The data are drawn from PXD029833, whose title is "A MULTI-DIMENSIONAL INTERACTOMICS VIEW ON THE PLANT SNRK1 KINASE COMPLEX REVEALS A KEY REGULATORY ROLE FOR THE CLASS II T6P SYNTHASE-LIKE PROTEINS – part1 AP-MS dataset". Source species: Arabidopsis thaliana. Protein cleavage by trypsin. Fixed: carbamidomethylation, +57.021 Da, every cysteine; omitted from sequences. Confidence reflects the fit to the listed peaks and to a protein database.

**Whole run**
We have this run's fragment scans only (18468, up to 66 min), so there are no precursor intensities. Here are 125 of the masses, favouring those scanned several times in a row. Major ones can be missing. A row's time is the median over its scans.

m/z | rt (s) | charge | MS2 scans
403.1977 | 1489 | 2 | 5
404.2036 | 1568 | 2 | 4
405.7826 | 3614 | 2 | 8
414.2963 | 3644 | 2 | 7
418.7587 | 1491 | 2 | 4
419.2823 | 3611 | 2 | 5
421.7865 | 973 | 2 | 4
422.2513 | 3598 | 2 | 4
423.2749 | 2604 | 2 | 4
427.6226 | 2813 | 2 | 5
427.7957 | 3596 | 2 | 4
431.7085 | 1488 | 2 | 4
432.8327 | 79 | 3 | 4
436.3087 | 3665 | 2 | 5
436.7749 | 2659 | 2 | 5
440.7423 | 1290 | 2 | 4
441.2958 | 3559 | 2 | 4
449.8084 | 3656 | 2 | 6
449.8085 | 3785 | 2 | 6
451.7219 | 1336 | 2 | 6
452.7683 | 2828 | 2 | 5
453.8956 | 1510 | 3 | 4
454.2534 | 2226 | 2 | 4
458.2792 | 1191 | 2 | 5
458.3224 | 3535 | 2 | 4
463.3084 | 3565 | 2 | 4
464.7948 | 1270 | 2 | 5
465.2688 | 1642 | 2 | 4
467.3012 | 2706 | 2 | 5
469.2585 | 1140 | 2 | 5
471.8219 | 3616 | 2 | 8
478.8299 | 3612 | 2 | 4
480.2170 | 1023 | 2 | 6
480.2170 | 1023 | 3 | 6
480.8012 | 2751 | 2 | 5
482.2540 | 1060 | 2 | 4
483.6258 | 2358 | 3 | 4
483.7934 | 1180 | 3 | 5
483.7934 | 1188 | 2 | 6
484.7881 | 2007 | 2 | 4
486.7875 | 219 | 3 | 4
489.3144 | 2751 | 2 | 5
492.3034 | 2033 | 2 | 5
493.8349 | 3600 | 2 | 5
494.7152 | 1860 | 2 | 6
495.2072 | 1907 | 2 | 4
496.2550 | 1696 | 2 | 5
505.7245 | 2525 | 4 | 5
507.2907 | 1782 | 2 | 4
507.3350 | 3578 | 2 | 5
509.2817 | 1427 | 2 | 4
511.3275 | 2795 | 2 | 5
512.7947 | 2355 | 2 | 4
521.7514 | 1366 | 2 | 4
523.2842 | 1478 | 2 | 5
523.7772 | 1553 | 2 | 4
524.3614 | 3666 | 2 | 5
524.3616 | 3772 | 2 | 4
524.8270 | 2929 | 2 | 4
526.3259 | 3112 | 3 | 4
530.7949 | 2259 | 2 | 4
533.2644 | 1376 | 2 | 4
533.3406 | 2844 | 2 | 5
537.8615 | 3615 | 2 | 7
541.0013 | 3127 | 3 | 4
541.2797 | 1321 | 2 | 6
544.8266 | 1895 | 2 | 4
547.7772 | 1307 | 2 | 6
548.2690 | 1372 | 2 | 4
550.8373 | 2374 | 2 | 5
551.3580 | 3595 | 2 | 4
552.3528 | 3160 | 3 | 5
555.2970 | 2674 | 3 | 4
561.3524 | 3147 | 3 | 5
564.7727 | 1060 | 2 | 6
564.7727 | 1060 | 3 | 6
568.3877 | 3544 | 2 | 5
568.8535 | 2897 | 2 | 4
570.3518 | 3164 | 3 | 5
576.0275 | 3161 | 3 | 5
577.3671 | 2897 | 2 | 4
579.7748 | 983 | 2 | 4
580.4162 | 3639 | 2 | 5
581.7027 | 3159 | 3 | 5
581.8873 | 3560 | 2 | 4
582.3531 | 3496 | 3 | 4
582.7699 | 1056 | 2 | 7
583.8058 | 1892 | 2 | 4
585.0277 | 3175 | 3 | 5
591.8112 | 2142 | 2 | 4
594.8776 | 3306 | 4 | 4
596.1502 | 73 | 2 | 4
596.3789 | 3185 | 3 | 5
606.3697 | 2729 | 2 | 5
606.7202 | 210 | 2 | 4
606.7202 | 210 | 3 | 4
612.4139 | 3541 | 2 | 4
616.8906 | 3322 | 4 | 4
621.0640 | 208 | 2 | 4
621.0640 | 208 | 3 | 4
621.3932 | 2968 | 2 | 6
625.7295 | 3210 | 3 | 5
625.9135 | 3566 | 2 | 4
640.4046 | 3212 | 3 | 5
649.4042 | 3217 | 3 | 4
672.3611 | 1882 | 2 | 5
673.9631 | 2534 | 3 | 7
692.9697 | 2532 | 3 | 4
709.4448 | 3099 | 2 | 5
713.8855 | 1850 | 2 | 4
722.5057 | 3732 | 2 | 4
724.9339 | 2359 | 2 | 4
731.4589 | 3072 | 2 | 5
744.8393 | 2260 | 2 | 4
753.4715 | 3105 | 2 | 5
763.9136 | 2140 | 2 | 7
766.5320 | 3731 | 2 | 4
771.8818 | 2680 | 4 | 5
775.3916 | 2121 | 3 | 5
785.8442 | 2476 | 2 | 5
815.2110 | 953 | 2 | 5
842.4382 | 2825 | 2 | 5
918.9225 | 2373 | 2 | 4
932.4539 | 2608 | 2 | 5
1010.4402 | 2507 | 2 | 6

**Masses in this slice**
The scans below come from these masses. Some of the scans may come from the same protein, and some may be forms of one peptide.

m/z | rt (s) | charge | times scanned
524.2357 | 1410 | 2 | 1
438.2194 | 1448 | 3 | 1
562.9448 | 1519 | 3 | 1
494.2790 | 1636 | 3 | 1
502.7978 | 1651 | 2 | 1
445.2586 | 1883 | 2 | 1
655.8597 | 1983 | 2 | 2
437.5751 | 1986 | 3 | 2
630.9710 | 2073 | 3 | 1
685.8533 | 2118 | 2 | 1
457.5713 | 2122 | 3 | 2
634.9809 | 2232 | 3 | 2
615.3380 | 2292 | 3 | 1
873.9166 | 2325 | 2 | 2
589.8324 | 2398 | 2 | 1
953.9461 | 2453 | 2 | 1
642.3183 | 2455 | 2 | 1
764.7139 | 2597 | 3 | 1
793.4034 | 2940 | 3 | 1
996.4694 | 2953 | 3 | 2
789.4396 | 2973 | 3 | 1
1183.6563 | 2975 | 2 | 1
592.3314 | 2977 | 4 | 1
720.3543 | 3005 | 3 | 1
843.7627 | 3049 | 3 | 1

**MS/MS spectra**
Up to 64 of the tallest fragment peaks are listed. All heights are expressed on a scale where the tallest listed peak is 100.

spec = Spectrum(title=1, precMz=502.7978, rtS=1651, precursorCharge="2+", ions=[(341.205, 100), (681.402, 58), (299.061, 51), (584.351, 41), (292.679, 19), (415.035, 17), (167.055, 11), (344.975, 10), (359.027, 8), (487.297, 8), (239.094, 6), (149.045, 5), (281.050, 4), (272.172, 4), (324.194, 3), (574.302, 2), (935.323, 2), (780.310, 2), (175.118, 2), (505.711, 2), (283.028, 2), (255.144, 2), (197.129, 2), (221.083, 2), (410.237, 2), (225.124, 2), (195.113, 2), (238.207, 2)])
Sequences that fit:
- [-17.0265]-QIVPPSKPR [0.99]
Source protein: hypothetical protein (AT9943_LOCUS19557, A0A7G2FF39)
Peaks accounted for: y1 = 175.118, y2 = 272.172, y4 = 487.297, y5 = 584.351, y5++ = 292.679, y6 = 681.402, y6++ = 341.205, b2 = 225.124, b3 = 324.194, y2-NH3 = 255.144, a2 = 197.129, int. PP = 195.113, int. PPSK = 410.237

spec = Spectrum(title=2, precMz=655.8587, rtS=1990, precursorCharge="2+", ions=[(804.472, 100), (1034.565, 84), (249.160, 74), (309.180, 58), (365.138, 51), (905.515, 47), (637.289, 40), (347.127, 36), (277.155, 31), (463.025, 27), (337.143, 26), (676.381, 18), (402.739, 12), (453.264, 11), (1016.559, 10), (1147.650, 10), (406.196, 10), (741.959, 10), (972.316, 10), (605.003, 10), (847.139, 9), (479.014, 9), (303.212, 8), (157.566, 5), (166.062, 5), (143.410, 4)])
Sequences that fit:
- YLETPQYLRK [0.99]
Source protein: hypothetical protein (AT9943_LOCUS19557, A0A7G2FF39)
Peaks accounted for: y2 = 303.212, y6 = 804.472, y6++ = 402.739, y7 = 905.515, y7++ = 453.264, y8 = 1034.565, y9 = 1147.650, b2 = 277.155, b3 = 406.196, y8-H2O = 1016.559, a2 = 249.160

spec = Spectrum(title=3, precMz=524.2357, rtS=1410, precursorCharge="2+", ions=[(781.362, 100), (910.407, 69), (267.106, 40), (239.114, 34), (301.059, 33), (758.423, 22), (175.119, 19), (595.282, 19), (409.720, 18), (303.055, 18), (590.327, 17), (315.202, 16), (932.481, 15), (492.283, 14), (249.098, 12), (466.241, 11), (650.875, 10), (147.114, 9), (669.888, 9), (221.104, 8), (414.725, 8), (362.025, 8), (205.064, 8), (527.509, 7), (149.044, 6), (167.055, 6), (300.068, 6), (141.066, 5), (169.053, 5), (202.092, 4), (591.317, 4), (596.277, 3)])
Sequences that fit:
- HEWEQYR [0.99]
Source protein: hypothetical protein (AT9943_LOCUS19557, A0A7G2FF39)
Peaks accounted for: y1 = 175.119, y3 = 466.241, y4 = 595.282, y5 = 781.362, y6 = 910.407, b2 = 267.106, b2-H2O = 249.098, a2 = 239.114

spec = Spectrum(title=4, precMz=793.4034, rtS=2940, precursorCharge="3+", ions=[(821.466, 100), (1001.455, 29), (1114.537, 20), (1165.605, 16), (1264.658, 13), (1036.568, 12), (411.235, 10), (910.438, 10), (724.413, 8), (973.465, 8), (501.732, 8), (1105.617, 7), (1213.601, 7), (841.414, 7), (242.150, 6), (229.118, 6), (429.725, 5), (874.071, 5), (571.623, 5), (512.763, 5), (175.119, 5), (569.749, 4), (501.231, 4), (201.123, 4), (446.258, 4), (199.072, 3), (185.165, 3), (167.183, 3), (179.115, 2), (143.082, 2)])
Sequences that fit:
- TIHIFDNCIVESQPGVVFFR [0.90]
Source protein: FCS-Like Zinc finger 8 (FLZ8, Q8L471)
Peaks accounted for: y1 = 175.119, y6 = 724.413, y7 = 821.466, y7++ = 411.235, y9 = 1036.568, y10 = 1165.605, y11 = 1264.658, b7 = 841.414, b8 = 1001.455, b8++ = 501.231, b9 = 1114.537, b10 = 1213.601, int. VE-CO = 201.123, int. VE = 229.118

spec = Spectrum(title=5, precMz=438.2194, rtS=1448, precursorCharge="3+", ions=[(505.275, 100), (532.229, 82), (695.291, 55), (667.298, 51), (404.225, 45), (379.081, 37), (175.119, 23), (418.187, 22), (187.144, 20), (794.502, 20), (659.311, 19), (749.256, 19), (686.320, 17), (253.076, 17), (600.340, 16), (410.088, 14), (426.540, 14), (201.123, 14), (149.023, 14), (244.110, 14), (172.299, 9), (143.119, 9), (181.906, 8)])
Sequences that fit:
- RTCNYLTSAAR [0.98]
Source protein: 26S proteasome non-ATPase regulatory subunit 2 homolog A (RPN1A, Q9SIV2)
Peaks accounted for: y1 = 175.119, y4 = 404.225, y5 = 505.275, b3 = 418.187, b4 = 532.229, b5 = 695.291, y6-H2O = 600.340, a5 = 667.298

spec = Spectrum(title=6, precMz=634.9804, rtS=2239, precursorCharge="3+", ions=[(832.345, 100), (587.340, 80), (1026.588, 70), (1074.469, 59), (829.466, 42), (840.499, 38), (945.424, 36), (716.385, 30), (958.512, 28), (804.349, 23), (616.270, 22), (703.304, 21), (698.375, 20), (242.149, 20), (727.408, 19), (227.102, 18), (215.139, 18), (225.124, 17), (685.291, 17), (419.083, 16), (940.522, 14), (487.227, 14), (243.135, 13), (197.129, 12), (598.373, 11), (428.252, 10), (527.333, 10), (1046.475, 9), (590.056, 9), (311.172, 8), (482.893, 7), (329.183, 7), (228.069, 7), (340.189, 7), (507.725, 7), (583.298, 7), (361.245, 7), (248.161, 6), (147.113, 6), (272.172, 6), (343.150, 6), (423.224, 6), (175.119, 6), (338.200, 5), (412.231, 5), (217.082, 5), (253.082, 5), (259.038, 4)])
Sequences that fit:
- RSQDESELELEPELTK [0.99]
Source protein: hypothetical protein (AT9943_LOCUS19557, A0A7G2FF39)
Peaks accounted for: y1 = 147.113, y2 = 248.161, y3 = 361.245, y5 = 587.340, y6 = 716.385, y7 = 829.466, y8 = 958.512, b4 = 487.227, b5 = 616.270, b6 = 703.304, b7 = 832.345, b8 = 945.424, b9 = 1074.469, y6-H2O = 698.375, b6-H2O = 685.291, b6-H2O++ = 343.150, a7 = 804.349, a9 = 1046.475, int. LT-H2O = 197.129, int. LT = 215.139, int. ES = 217.082, int. EL-H2O = 225.124, int. EP = 227.102, int. EL = 243.135, int. LEP = 340.189
Apparently also in the isolation window: IQSVIEAGVVPR/2 at m/z 634.37, with y1 = 175.119, b2 = 242.149, y2 = 272.172, b3 = 329.183, b4 = 428.252, y5 = 527.333, y6 = 598.373, y7 = 727.408, y8 = 840.499

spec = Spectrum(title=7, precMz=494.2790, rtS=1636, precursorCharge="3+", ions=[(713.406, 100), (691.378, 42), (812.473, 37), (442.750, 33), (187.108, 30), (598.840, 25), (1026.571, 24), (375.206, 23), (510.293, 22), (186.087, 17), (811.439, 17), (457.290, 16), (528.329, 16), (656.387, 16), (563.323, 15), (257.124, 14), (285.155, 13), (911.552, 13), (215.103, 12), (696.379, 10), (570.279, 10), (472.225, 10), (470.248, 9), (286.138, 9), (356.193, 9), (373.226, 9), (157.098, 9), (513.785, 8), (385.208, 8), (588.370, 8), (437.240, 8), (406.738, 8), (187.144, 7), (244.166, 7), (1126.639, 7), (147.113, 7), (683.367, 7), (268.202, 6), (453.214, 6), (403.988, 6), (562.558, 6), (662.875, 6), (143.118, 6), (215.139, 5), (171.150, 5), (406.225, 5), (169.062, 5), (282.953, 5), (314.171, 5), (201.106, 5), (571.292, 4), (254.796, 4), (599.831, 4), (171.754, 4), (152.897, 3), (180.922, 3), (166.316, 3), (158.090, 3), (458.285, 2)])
Sequences that fit:
- VGQAVDVVGQAGRPK [0.99]
Source protein: 26S proteasome non-ATPase regulatory subunit 2 homolog A (RPN1A, Q9SIV2) (or a close relative)
Peaks accounted for: y1 = 147.113, y2 = 244.166, y4 = 457.290, y5 = 528.329, y6 = 656.387, y7 = 713.406, y8 = 812.473, y8++ = 406.738, y9 = 911.552, y10 = 1026.571, y10++ = 513.785, y11++ = 563.323, y12++ = 598.840, y13++ = 662.875, y14++ = 691.378, b2 = 157.098, b3 = 285.155, b4 = 356.193, b6 = 570.279, y7-NH3 = 696.379, int. GQ = 186.087, int. VD-CO = 187.108, int. VD = 215.103, int. GQA = 257.124, int. AVD = 286.138, int. VDV = 314.171, int. AVDV = 385.208

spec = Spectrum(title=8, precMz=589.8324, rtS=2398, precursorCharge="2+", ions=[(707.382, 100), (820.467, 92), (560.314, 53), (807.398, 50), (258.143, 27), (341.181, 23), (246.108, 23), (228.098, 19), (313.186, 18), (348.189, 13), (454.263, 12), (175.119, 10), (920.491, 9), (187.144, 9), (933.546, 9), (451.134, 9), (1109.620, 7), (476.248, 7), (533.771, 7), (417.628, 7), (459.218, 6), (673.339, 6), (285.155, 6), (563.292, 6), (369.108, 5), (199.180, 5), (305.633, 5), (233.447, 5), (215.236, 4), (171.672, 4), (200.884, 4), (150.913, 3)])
Sequences that fit:
- SGTILFGSQLR [0.98]
Source protein: FCS-Like Zinc finger 8 (FLZ8, Q8L471)
Peaks accounted for: y1 = 175.119, y5 = 560.314, y6 = 707.382, y7 = 820.467, y8 = 933.546, b3 = 246.108, b3-H2O = 228.098, b4-H2O = 341.181, b5-H2O = 454.263
Apparently also in the isolation window: SGLISMIQSNK/2 at m/z 589.32, with b3 = 258.143, y3 = 348.189, y4 = 476.248, y7 = 807.398, y8 = 920.491

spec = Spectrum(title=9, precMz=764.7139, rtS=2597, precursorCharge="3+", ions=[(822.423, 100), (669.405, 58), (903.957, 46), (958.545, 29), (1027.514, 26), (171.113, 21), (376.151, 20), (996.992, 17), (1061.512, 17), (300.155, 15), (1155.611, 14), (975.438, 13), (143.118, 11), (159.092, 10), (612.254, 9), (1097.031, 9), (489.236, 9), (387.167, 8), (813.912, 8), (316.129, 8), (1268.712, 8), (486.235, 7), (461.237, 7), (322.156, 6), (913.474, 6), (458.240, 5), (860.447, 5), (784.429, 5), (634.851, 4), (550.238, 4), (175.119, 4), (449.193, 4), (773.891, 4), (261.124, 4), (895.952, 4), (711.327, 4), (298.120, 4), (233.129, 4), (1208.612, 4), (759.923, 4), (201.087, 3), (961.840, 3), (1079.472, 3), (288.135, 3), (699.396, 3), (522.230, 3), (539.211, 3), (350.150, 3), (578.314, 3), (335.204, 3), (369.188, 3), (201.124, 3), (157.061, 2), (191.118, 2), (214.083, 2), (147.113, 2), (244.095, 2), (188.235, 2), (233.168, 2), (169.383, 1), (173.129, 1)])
Sequences that fit:
- VAEWYPYDIKNEDPNVLAR [0.99]
Source protein: Small ribosomal subunit protein mS33 (C24_LOCUS24522, A0A5S9YBM0)
Peaks accounted for: y1 = 175.119, y6 = 669.405, y6++ = 335.204, y7 = 784.429, y8 = 913.474, y9 = 1027.514, y10 = 1155.611, y10++ = 578.314, y11 = 1268.712, y11++ = 634.851, y13++ = 773.891, y14++ = 822.423, y15++ = 903.957, y16++ = 996.992, y17++ = 1061.512, y18++ = 1097.031, b2 = 171.113, b3 = 300.155, b4 = 486.235, y14-NH3++ = 813.912, a2 = 143.118, a4 = 458.240, int. AE = 201.087, int. YP-CO = 233.129, int. YP = 261.124, int. EW-CO = 288.135, int. EW-H2O = 298.120, int. EW = 316.129, int. WY-CO = 322.156, int. WY = 350.150, int. PYD = 376.151, int. AEW = 387.167, int. PYDI = 489.236, int. YPYD = 539.211, Imm-W = 159.092

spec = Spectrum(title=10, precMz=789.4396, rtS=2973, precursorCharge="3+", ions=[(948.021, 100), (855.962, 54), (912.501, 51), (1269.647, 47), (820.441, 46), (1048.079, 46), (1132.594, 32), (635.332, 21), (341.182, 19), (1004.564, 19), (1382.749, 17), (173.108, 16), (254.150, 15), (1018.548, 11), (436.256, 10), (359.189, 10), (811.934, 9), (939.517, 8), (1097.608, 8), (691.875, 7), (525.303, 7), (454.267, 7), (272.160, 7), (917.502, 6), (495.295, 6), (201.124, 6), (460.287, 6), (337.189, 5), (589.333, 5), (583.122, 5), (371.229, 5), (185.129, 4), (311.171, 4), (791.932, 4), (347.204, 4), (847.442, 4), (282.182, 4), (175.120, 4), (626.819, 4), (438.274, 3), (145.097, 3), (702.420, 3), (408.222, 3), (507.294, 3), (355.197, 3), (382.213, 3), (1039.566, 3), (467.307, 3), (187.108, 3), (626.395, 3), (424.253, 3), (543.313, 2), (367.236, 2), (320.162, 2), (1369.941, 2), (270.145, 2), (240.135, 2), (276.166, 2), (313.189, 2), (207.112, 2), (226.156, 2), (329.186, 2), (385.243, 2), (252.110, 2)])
Sequences that fit:
- ATVSIAIAGSIIHNTQSLELATR [0.99]
Source protein: hypothetical protein (AT9943_LOCUS19557, A0A7G2FF39)
Peaks accounted for: y1 = 175.120, y2 = 276.166, y3 = 347.204, y4 = 460.287, y5 = 589.333, y6 = 702.420, y8 = 917.502, y9 = 1018.548, y10 = 1132.594, y11 = 1269.647, y11++ = 635.332, y12 = 1382.749, y12++ = 691.875, y14++ = 791.932, y15++ = 820.441, y16++ = 855.962, y17++ = 912.501, y18++ = 948.021, y19++ = 1004.564, y20++ = 1048.079, y21++ = 1097.608, b3 = 272.160, b4 = 359.189, b6 = 543.313, y11-NH3++ = 626.819, y15-NH3++ = 811.934, y16-NH3++ = 847.442, y18-NH3++ = 939.517, y20-NH3++ = 1039.566, b3-H2O = 254.150, b4-H2O = 341.182, b5-H2O = 454.267, b6-H2O = 525.303, a2 = 145.097, int. IA = 185.129, int. VS = 187.108, int. TV = 201.124, int. HN = 252.110, int. AIAG = 313.189, int. VSIA = 371.229, int. SIAI = 385.243

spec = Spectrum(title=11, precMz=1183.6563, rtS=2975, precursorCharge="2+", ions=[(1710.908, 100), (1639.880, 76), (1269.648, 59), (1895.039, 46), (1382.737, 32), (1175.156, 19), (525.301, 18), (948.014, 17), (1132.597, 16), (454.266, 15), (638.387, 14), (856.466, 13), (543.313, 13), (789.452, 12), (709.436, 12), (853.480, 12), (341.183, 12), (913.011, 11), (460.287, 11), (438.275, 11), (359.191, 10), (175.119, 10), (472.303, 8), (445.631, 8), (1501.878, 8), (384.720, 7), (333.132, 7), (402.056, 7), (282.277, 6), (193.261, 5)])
Same neutral mass as scan 10, at another charge and at about the same time. The peaks in common include scan 10's b4, b6, y1, y4, y10, y11, y12 and y18++.
Sequences that fit:
- ATVSIAIAGSIIHNTQSLELATR [0.99]
Source protein: hypothetical protein (AT9943_LOCUS19557, A0A7G2FF39)
Peaks accounted for: y1 = 175.119, y4 = 460.287, y7 = 789.452, y10 = 1132.597, y11 = 1269.648, y12 = 1382.737, y15 = 1639.880, y16 = 1710.908, y18 = 1895.039, y18++ = 948.014, b4 = 359.191, b6 = 543.313, b4-H2O = 341.183, b5-H2O = 454.266, b6-H2O = 525.301, b7-H2O = 638.387, b8-H2O = 709.436, b10-H2O = 853.480, prec-NH3++ = 1175.156

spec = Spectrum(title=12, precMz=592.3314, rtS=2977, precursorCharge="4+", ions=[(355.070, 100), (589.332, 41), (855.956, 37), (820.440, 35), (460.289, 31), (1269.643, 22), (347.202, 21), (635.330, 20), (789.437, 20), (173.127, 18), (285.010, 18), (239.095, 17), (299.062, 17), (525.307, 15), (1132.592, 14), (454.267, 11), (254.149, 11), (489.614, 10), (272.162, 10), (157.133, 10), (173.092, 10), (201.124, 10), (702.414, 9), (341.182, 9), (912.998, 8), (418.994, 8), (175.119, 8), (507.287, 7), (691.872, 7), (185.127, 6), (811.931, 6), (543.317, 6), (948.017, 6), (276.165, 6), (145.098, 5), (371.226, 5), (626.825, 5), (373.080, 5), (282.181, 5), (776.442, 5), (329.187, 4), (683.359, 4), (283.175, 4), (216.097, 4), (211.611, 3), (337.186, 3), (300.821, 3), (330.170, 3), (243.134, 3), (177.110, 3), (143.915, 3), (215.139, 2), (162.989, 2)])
Same neutral mass as scan 10, in a different charge state and at about the same time. The peaks in common include that scan's y6, y10, y11, y11++, y12++, y15++, y16++ and y18++.
Sequences that fit:
- ATVSIAIAGSIIHNTQSLELATR [0.99]
Source protein: hypothetical protein (AT9943_LOCUS19557, A0A7G2FF39)
Peaks accounted for: y1 = 175.119, y2 = 276.165, y3 = 347.202, y4 = 460.289, y5 = 589.332, y6 = 702.414, y7 = 789.437, y10 = 1132.592, y11 = 1269.643, y11++ = 635.330, y12++ = 691.872, y15++ = 820.440, y16++ = 855.956, y18++ = 948.017, b2 = 173.092, b3 = 272.162, b6 = 543.317, y3-H2O = 329.187, y11-NH3++ = 626.825, y12-NH3++ = 683.359, y15-NH3++ = 811.931, b3-H2O = 254.149, b4-H2O = 341.182, b5-H2O = 454.267, b6-H2O = 525.307, a2 = 145.098, int. IA-CO = 157.133, int. TV-CO = 173.127, int. IA = 185.127, int. TV = 201.124, int. LE-CO = 215.139, int. NT = 216.097, int. LE = 243.134, int. VSIA = 371.226

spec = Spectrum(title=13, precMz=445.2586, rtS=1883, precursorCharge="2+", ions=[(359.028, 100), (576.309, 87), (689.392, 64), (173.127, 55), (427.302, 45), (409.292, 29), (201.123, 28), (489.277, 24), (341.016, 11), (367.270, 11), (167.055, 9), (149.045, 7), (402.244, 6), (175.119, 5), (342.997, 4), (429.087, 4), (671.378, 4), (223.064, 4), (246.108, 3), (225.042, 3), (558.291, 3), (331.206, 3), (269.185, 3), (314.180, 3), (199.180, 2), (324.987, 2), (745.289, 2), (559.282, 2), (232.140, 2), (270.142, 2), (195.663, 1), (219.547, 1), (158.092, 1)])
Sequences that fit:
- SLISSAVGR [0.99]
Source protein: Small ribosomal subunit protein mS33 (C24_LOCUS24522, A0A5S9YBM0)
Peaks accounted for: y1 = 175.119, y2 = 232.140, y3 = 331.206, y4 = 402.244, y5 = 489.277, y6 = 576.309, y7 = 689.392, b2 = 201.123, y1-NH3 = 158.092, y3-NH3 = 314.180, y6-NH3 = 559.282, y7-H2O = 671.378, a2 = 173.127, int. SSA = 246.108

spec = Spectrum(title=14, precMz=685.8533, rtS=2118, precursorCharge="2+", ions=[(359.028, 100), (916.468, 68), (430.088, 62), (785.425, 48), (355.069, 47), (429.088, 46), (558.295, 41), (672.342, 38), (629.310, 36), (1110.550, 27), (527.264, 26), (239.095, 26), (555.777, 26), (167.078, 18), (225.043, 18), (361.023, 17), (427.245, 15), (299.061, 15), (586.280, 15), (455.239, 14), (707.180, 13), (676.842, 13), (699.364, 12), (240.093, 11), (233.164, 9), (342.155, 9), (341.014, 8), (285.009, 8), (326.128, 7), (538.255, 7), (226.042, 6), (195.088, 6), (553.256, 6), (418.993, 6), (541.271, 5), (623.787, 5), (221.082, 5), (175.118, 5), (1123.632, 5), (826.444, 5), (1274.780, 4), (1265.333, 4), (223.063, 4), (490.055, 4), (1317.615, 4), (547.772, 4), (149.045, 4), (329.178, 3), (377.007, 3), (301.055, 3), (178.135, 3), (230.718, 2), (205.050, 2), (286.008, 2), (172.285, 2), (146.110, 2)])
Sequences that fit:
- IFGHMLNPTGQR [0.99]
Source protein: Small ribosomal subunit protein mS33 (C24_LOCUS24522, A0A5S9YBM0)
Peaks accounted for: y1 = 175.118, y5 = 558.295, y6 = 672.342, y7 = 785.425, y8 = 916.468, y9++ = 527.264, y10 = 1110.550, y10++ = 555.777, y11++ = 629.310, b4 = 455.239, b5 = 586.280, b6 = 699.364, y5-NH3 = 541.271, a2 = 233.164, a4 = 427.245, prec-H2O++ = 676.842, int. GH = 195.088, int. GHM = 326.128, int. FGH = 342.155

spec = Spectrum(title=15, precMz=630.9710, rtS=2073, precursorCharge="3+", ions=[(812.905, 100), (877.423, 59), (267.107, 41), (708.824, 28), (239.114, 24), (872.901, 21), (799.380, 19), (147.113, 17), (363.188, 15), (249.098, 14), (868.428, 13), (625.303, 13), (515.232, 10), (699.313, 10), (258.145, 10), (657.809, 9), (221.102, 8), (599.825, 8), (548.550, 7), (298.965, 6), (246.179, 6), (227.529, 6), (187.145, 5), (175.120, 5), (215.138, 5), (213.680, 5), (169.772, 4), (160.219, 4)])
Sequences that fit:
- HEWEQYREGVTLSEK [0.90]
Source protein: hypothetical protein (AT9943_LOCUS19557, A0A7G2FF39)
Peaks accounted for: y1 = 147.113, y3 = 363.188, y13++ = 812.905, y14++ = 877.423, b2 = 267.107, b7++ = 515.232, b14++ = 872.901, y2-H2O = 258.145, y14-H2O++ = 868.428, b2-H2O = 249.098, b11-H2O++ = 699.313, b13-H2O++ = 799.380, a2 = 239.114, prec-NH3+++ = 625.303, int. TL-CO = 187.145, int. TL = 215.138

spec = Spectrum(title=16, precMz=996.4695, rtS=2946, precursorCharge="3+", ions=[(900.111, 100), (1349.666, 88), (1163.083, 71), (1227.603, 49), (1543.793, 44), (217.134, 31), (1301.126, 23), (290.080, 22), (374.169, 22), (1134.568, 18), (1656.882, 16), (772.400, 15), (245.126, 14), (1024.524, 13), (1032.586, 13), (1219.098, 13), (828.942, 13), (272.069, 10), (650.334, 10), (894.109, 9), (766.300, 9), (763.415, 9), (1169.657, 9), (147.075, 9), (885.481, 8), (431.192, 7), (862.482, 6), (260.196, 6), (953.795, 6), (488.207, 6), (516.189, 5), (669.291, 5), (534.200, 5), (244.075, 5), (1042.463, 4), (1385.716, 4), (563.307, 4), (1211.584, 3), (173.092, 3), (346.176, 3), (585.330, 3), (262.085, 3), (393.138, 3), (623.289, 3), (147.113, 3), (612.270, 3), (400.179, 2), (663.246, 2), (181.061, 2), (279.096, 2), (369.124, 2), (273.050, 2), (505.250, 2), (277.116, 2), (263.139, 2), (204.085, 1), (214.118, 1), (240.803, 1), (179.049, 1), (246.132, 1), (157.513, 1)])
Sequences that fit:
- ECPFEGGYDYLIGTSEHGLVISSSELK [0.99]
Source protein: hypothetical protein (AT9943_LOCUS19557, A0A7G2FF39)
Peaks accounted for: y1 = 147.113, y2 = 260.196, y5 = 563.307, y6 = 650.334, y7 = 763.415, y8 = 862.482, y10 = 1032.586, y11 = 1169.657, y11++ = 585.330, y13 = 1385.716, y15 = 1543.793, y15++ = 772.400, y16 = 1656.882, y16++ = 828.942, y17++ = 885.481, y19++ = 1024.524, y21++ = 1134.568, y22++ = 1163.083, y23++ = 1227.603, y24++ = 1301.126, y25++ = 1349.666, y25+++ = 900.111, b2 = 290.080, b4 = 534.200, b5 = 663.246, y23-NH3++ = 1219.098, b2-H2O = 272.069, b3-H2O = 369.124, b4-H2O = 516.189, a2 = 262.085, int. PF-CO = 217.134, int. PF = 245.126, int. FE = 277.116, int. YD = 279.096, int. PFE = 374.169, int. GGYD = 393.138, int. PFEG = 431.192

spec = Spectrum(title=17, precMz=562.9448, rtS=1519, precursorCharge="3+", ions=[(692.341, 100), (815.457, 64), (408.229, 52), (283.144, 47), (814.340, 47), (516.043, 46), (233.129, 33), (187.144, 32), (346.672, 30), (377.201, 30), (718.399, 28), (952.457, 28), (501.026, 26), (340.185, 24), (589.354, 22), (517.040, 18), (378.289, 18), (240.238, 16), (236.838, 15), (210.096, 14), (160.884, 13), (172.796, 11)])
Sequences that fit:
- NKNQEEEPELVTEK [0.90]
Source protein: hypothetical protein (AT9943_LOCUS19557, A0A7G2FF39)
Peaks accounted for: y3 = 377.201, y5 = 589.354, y6 = 718.399, y7 = 815.457, y7++ = 408.229, int. PEL = 340.185

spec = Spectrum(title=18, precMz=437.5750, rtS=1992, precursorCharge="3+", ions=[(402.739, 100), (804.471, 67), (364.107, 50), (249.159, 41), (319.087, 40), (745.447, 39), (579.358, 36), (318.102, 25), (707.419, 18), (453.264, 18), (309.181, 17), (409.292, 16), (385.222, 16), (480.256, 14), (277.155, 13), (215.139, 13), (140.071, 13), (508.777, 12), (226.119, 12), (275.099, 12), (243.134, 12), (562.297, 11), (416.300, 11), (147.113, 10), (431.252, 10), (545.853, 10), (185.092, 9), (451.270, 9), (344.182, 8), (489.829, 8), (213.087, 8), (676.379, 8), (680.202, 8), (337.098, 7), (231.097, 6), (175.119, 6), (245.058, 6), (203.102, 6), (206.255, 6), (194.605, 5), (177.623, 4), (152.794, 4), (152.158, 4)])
Same neutral mass as scan 2, in a different charge state and at about the same time. Shared peaks include scan 2's b2, y6, y6++ and y7++.
Sequences that fit:
- YLETPQYLRK [0.99]
Source protein: hypothetical protein (AT9943_LOCUS19557, A0A7G2FF39)
Peaks accounted for: y1 = 147.113, y3 = 416.300, y4 = 579.358, y5 = 707.419, y6 = 804.471, y6++ = 402.739, y7++ = 453.264, b2 = 277.155, y8-H2O++ = 508.777, a2 = 249.159, int. ET-CO = 203.102, int. ET-H2O = 213.087, int. LE-CO = 215.139, int. PQ = 226.119, int. ET = 231.097, int. LE = 243.134, int. LET = 344.182

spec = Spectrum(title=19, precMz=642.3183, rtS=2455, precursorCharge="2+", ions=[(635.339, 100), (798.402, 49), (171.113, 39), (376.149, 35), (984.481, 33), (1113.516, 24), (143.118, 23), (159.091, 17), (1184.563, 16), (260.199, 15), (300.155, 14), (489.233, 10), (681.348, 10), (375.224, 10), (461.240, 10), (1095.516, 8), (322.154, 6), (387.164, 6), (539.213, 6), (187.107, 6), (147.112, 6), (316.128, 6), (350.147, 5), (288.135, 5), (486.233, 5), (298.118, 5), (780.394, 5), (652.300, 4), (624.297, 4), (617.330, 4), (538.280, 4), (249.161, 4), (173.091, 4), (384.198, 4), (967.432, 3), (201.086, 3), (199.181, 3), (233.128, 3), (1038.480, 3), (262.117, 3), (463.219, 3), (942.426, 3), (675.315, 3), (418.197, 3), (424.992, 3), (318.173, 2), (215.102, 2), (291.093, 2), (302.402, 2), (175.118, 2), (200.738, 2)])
Against scan 9, the neutral mass is about 1008.50 Da lighter. The peaks in common include that scan's b2, b3 and b4. Shifted by that mass, divided by the ion's charge: scan 9's y10 to 147.112 (y1 here), y14++ to 318.173 (y5++ here).
Sequences that fit:
- VAEWYPYDIK [0.99]
Source protein: Small ribosomal subunit protein mS33 (C24_LOCUS24522, A0A5S9YBM0)
Peaks accounted for: y1 = 147.112, y2 = 260.199, y3 = 375.224, y5 = 635.339, y5++ = 318.173, y6 = 798.402, y7 = 984.481, y8 = 1113.516, y9 = 1184.563, b2 = 171.113, b3 = 300.155, b4 = 486.233, y5-H2O = 617.330, y6-H2O = 780.394, y8-H2O = 1095.516, a2 = 143.118, int. AE-CO = 173.091, int. AE = 201.086, int. EW-CO = 288.135, int. EW-H2O = 298.118, int. EW = 316.128, int. WY-CO = 322.154, int. WY = 350.147, int. PYD = 376.149, int. AEW = 387.164, int. PYDI = 489.233, int. YPYD = 539.213, Imm-W = 159.091

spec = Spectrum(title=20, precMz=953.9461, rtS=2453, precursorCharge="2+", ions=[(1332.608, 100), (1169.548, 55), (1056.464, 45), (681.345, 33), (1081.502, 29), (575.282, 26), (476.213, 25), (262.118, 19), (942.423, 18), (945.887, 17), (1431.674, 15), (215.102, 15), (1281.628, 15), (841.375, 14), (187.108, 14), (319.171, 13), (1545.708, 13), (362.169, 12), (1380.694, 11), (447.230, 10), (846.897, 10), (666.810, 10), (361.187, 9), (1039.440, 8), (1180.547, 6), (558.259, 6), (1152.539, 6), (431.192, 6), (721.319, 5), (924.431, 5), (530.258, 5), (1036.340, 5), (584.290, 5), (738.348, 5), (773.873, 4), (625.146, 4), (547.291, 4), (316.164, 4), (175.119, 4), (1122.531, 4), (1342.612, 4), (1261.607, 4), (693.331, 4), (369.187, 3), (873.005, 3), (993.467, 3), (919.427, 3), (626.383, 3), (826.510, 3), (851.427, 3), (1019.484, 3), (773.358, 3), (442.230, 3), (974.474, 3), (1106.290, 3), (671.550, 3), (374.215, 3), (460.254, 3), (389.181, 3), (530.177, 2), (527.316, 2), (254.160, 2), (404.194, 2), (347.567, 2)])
Sequences that fit:
- DVFNVYLNTCPHQGSR [0.99]
Source protein: hypothetical protein (AT9943_LOCUS19557, A0A7G2FF39)
Peaks accounted for: y1 = 175.119, y3 = 319.171, y4 = 447.230, y5 = 584.290, y6 = 681.345, y7 = 841.375, y8 = 942.423, y9 = 1056.464, y10 = 1169.548, y11 = 1332.608, y11++ = 666.810, y12 = 1431.674, y13 = 1545.708, y13++ = 773.358, y14++ = 846.897, b2 = 215.102, b3 = 362.169, b4 = 476.213, b5 = 575.282, b6 = 738.348, b7 = 851.427, y9-NH3 = 1039.440, b5-NH3 = 558.259, b6-NH3 = 721.319, a2 = 187.108, int. FN = 262.118, int. VFN = 361.187, int. VFNV = 460.254

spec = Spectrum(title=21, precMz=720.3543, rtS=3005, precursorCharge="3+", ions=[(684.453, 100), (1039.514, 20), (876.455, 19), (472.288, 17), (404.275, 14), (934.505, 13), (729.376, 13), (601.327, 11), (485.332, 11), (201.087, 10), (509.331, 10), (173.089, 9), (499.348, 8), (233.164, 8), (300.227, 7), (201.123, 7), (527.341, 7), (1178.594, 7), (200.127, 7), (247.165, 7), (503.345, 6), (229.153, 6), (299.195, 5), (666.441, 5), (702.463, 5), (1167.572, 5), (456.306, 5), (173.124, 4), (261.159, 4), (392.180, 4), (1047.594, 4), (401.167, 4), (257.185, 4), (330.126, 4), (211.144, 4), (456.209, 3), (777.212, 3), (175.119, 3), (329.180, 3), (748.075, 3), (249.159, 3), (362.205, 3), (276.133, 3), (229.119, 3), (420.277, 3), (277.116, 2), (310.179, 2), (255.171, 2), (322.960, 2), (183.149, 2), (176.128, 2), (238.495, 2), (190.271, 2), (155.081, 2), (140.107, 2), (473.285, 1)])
Sequences that fit:
- AEEAMFISLQYFQEPISR [0.99]
Source protein: hypothetical protein (AT9943_LOCUS19557, A0A7G2FF39)
Peaks accounted for: y1 = 175.119, y4 = 472.288, y5 = 601.327, y6 = 729.376, y7 = 876.455, y8 = 1039.514, y9 = 1167.572, b2 = 201.087, b3 = 330.126, b4 = 401.167, int. SLQ = 329.180

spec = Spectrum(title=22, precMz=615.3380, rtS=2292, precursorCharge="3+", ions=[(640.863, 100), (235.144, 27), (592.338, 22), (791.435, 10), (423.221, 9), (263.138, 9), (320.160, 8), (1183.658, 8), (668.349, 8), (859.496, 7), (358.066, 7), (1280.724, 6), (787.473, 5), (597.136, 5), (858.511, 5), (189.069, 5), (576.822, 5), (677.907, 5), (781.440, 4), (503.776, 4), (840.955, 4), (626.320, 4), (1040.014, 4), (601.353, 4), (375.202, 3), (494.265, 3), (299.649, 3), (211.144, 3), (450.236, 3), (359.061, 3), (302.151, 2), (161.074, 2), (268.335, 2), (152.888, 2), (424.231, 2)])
Sequences that fit:
- YVGMLPPLDAPHHLRK [0.90]
Source protein: hypothetical protein (AT9943_LOCUS19557, A0A7G2FF39)
Peaks accounted for: y6 = 787.473, y7 = 858.511, y10 = 1183.658, y10++ = 592.338, y11 = 1280.724, y11++ = 640.863, y14++ = 791.435, b2 = 263.138, b3 = 320.160, b3-H2O = 302.151, a2 = 235.144, int. GM-CO = 161.074, int. GM = 189.069, int. LP = 211.144, int. PPLD = 423.221

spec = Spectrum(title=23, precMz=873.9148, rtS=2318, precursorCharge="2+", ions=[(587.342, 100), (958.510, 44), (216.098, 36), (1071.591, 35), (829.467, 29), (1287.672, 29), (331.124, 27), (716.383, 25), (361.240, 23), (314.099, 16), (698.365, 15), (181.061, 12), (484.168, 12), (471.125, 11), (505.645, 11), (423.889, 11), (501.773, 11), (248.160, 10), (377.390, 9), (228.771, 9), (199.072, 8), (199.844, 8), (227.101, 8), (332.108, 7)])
Compared with scan 6, this peptide measures about 156.10 Da lighter. The peaks in common include that scan's y2, y3, y5, y6, y7 and y8. Shifted by that mass: scan 6's b4 to 331.124 (b3 here).
Sequences that fit:
- SQDESELELEPELTK [0.99]
Source protein: hypothetical protein (AT9943_LOCUS19557, A0A7G2FF39)
Peaks accounted for: y2 = 248.160, y3 = 361.240, y5 = 587.342, y6 = 716.383, y7 = 829.467, y8 = 958.510, y9 = 1071.591, y11 = 1287.672, b2 = 216.098, b3 = 331.124, y6-H2O = 698.365, b2-NH3 = 199.072, b3-NH3 = 314.099, int. EP = 227.101, int. DES = 332.108

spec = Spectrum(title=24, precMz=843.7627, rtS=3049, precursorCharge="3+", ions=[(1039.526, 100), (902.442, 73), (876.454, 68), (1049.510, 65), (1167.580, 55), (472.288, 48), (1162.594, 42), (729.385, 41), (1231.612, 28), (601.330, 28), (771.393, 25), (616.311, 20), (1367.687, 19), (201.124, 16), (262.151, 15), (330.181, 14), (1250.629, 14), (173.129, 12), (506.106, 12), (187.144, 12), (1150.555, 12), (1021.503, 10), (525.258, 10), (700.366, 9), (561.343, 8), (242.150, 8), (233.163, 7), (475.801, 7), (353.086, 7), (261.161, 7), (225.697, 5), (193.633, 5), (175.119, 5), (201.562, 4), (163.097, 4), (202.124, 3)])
Compared with scan 21, this peptide measures about 370.23 Da heavier. Recurring here: scan 21's y1, y4, y5, y6, y7, y8 and y9. Shifted by that mass: that scan's b3 to 700.366 (b6 here), b4 to 771.393 (b7 here).
Sequences that fit:
- TIRAEEAMFISLQYFQEPISR [0.99]
Source protein: hypothetical protein (AT9943_LOCUS19557, A0A7G2FF39)
Peaks accounted for: y1 = 175.119, y2 = 262.151, y4 = 472.288, y5 = 601.330, y6 = 729.385, y7 = 876.454, y8 = 1039.526, y9 = 1167.580, y11 = 1367.687, b6 = 700.366, b7 = 771.393, b8 = 902.442, b9 = 1049.510, b9++ = 525.258, b10 = 1162.594, y8-H2O = 1021.503, y9-NH3 = 1150.555, b11-H2O = 1231.612, b11-H2O++ = 616.311, a2 = 187.144, int. IS-CO = 173.129, int. IS = 201.124, int. FI-CO = 233.163, int. LQ = 242.150, int. FI = 261.161

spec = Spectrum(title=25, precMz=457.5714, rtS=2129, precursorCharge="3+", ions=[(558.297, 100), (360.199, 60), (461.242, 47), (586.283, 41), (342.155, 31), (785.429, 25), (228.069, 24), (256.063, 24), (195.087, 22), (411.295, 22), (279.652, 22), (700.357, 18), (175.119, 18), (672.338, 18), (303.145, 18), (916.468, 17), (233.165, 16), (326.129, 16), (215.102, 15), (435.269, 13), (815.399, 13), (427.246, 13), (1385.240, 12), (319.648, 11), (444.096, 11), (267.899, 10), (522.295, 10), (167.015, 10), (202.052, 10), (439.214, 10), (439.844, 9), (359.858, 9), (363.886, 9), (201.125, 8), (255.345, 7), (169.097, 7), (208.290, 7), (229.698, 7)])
Same neutral mass as scan 14, in a different charge state and at about the same time. Recurring here: scan 14's b5, y1, y5, y6, y7 and y8.
Sequences that fit:
- IFGHMLNPTGQR [0.99]
Source protein: Small ribosomal subunit protein mS33 (C24_LOCUS24522, A0A5S9YBM0)
Peaks accounted for: y1 = 175.119, y3 = 360.199, y4 = 461.242, y5 = 558.297, y5++ = 279.652, y6 = 672.338, y7 = 785.429, y8 = 916.468, b5 = 586.283, a2 = 233.165, int. GH = 195.087, int. GHM = 326.129, int. FGH = 342.155, int. GHML = 439.214

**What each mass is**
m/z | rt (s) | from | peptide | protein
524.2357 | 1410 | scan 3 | HEWEQYR | hypothetical protein (A0A7G2FF39)
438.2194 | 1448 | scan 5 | RTCNYLTSAAR | RPN1A
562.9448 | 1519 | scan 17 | NKNQEEEPELVTEK | hypothetical protein (A0A7G2FF39)
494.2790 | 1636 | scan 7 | VGQAVDVVGQAGRPK | RPN1A (or a close relative)
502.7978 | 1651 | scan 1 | [-17.0265]-QIVPPSKPR | hypothetical protein (A0A7G2FF39)
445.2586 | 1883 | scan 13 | SLISSAVGR | Small ribosomal subunit protein mS33 (A0A5S9YBM0)
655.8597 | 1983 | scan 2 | YLETPQYLRK | hypothetical protein (A0A7G2FF39)
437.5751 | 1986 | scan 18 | YLETPQYLRK | hypothetical protein (A0A7G2FF39)
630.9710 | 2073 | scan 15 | HEWEQYREGVTLSEK | hypothetical protein (A0A7G2FF39)
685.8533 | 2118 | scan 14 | IFGHMLNPTGQR | Small ribosomal subunit protein mS33 (A0A5S9YBM0)
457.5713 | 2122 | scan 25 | IFGHMLNPTGQR | Small ribosomal subunit protein mS33 (A0A5S9YBM0)
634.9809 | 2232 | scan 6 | RSQDESELELEPELTK | hypothetical protein (A0A7G2FF39)
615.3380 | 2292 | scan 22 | YVGMLPPLDAPHHLRK | hypothetical protein (A0A7G2FF39)
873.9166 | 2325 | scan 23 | SQDESELELEPELTK | hypothetical protein (A0A7G2FF39)
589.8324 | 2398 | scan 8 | SGTILFGSQLR | FLZ8
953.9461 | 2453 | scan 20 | DVFNVYLNTCPHQGSR | hypothetical protein (A0A7G2FF39)
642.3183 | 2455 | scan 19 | VAEWYPYDIK | Small ribosomal subunit protein mS33 (A0A5S9YBM0)
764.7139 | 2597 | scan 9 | VAEWYPYDIKNEDPNVLAR | Small ribosomal subunit protein mS33 (A0A5S9YBM0)
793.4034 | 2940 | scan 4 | TIHIFDNCIVESQPGVVFFR | FLZ8
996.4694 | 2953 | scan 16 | ECPFEGGYDYLIGTSEHGLVISSSELK | hypothetical protein (A0A7G2FF39)
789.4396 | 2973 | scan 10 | ATVSIAIAGSIIHNTQSLELATR | hypothetical protein (A0A7G2FF39)
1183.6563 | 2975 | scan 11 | ATVSIAIAGSIIHNTQSLELATR | hypothetical protein (A0A7G2FF39)
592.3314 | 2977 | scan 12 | ATVSIAIAGSIIHNTQSLELATR | hypothetical protein (A0A7G2FF39)
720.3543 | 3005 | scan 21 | AEEAMFISLQYFQEPISR | hypothetical protein (A0A7G2FF39)
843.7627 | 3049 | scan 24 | TIRAEEAMFISLQYFQEPISR | hypothetical protein (A0A7G2FF39)

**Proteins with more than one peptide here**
- Scans 1, 2, 3, 6, 10, 11, 12, 15, 16, 17, 18, 20, 21, 22, 23 and 24: 13 peptides of hypothetical protein (AT9943_LOCUS19557, A0A7G2FF39). These scans cover residues 7-22, 69-82, 98-120, 204-213, 224-254, 298-306, 329-355 and 389-425 of its 430 residues.
- Scans 4 and 8: 2 peptides of FCS-Like Zinc finger 8 (FLZ8, Q8L471). These scans cover residues 109-119 and 185-204 of its 267 residues.
- Scans 5 and 7: 2 peptides of 26S proteasome non-ATPase regulatory subunit 2 homolog A (RPN1A, Q9SIV2). These scans cover residues 223-233 and 828-842 of its 891 residues. 1 of the peptides could also come from a close relative.
- Scans 9, 13, 14, 19 and 25: 4 peptides of Small ribosomal subunit protein mS33 (C24_LOCUS24522, A0A5S9YBM0). These scans cover residues 68-76, 85-96 and 111-129 of its 162 residues.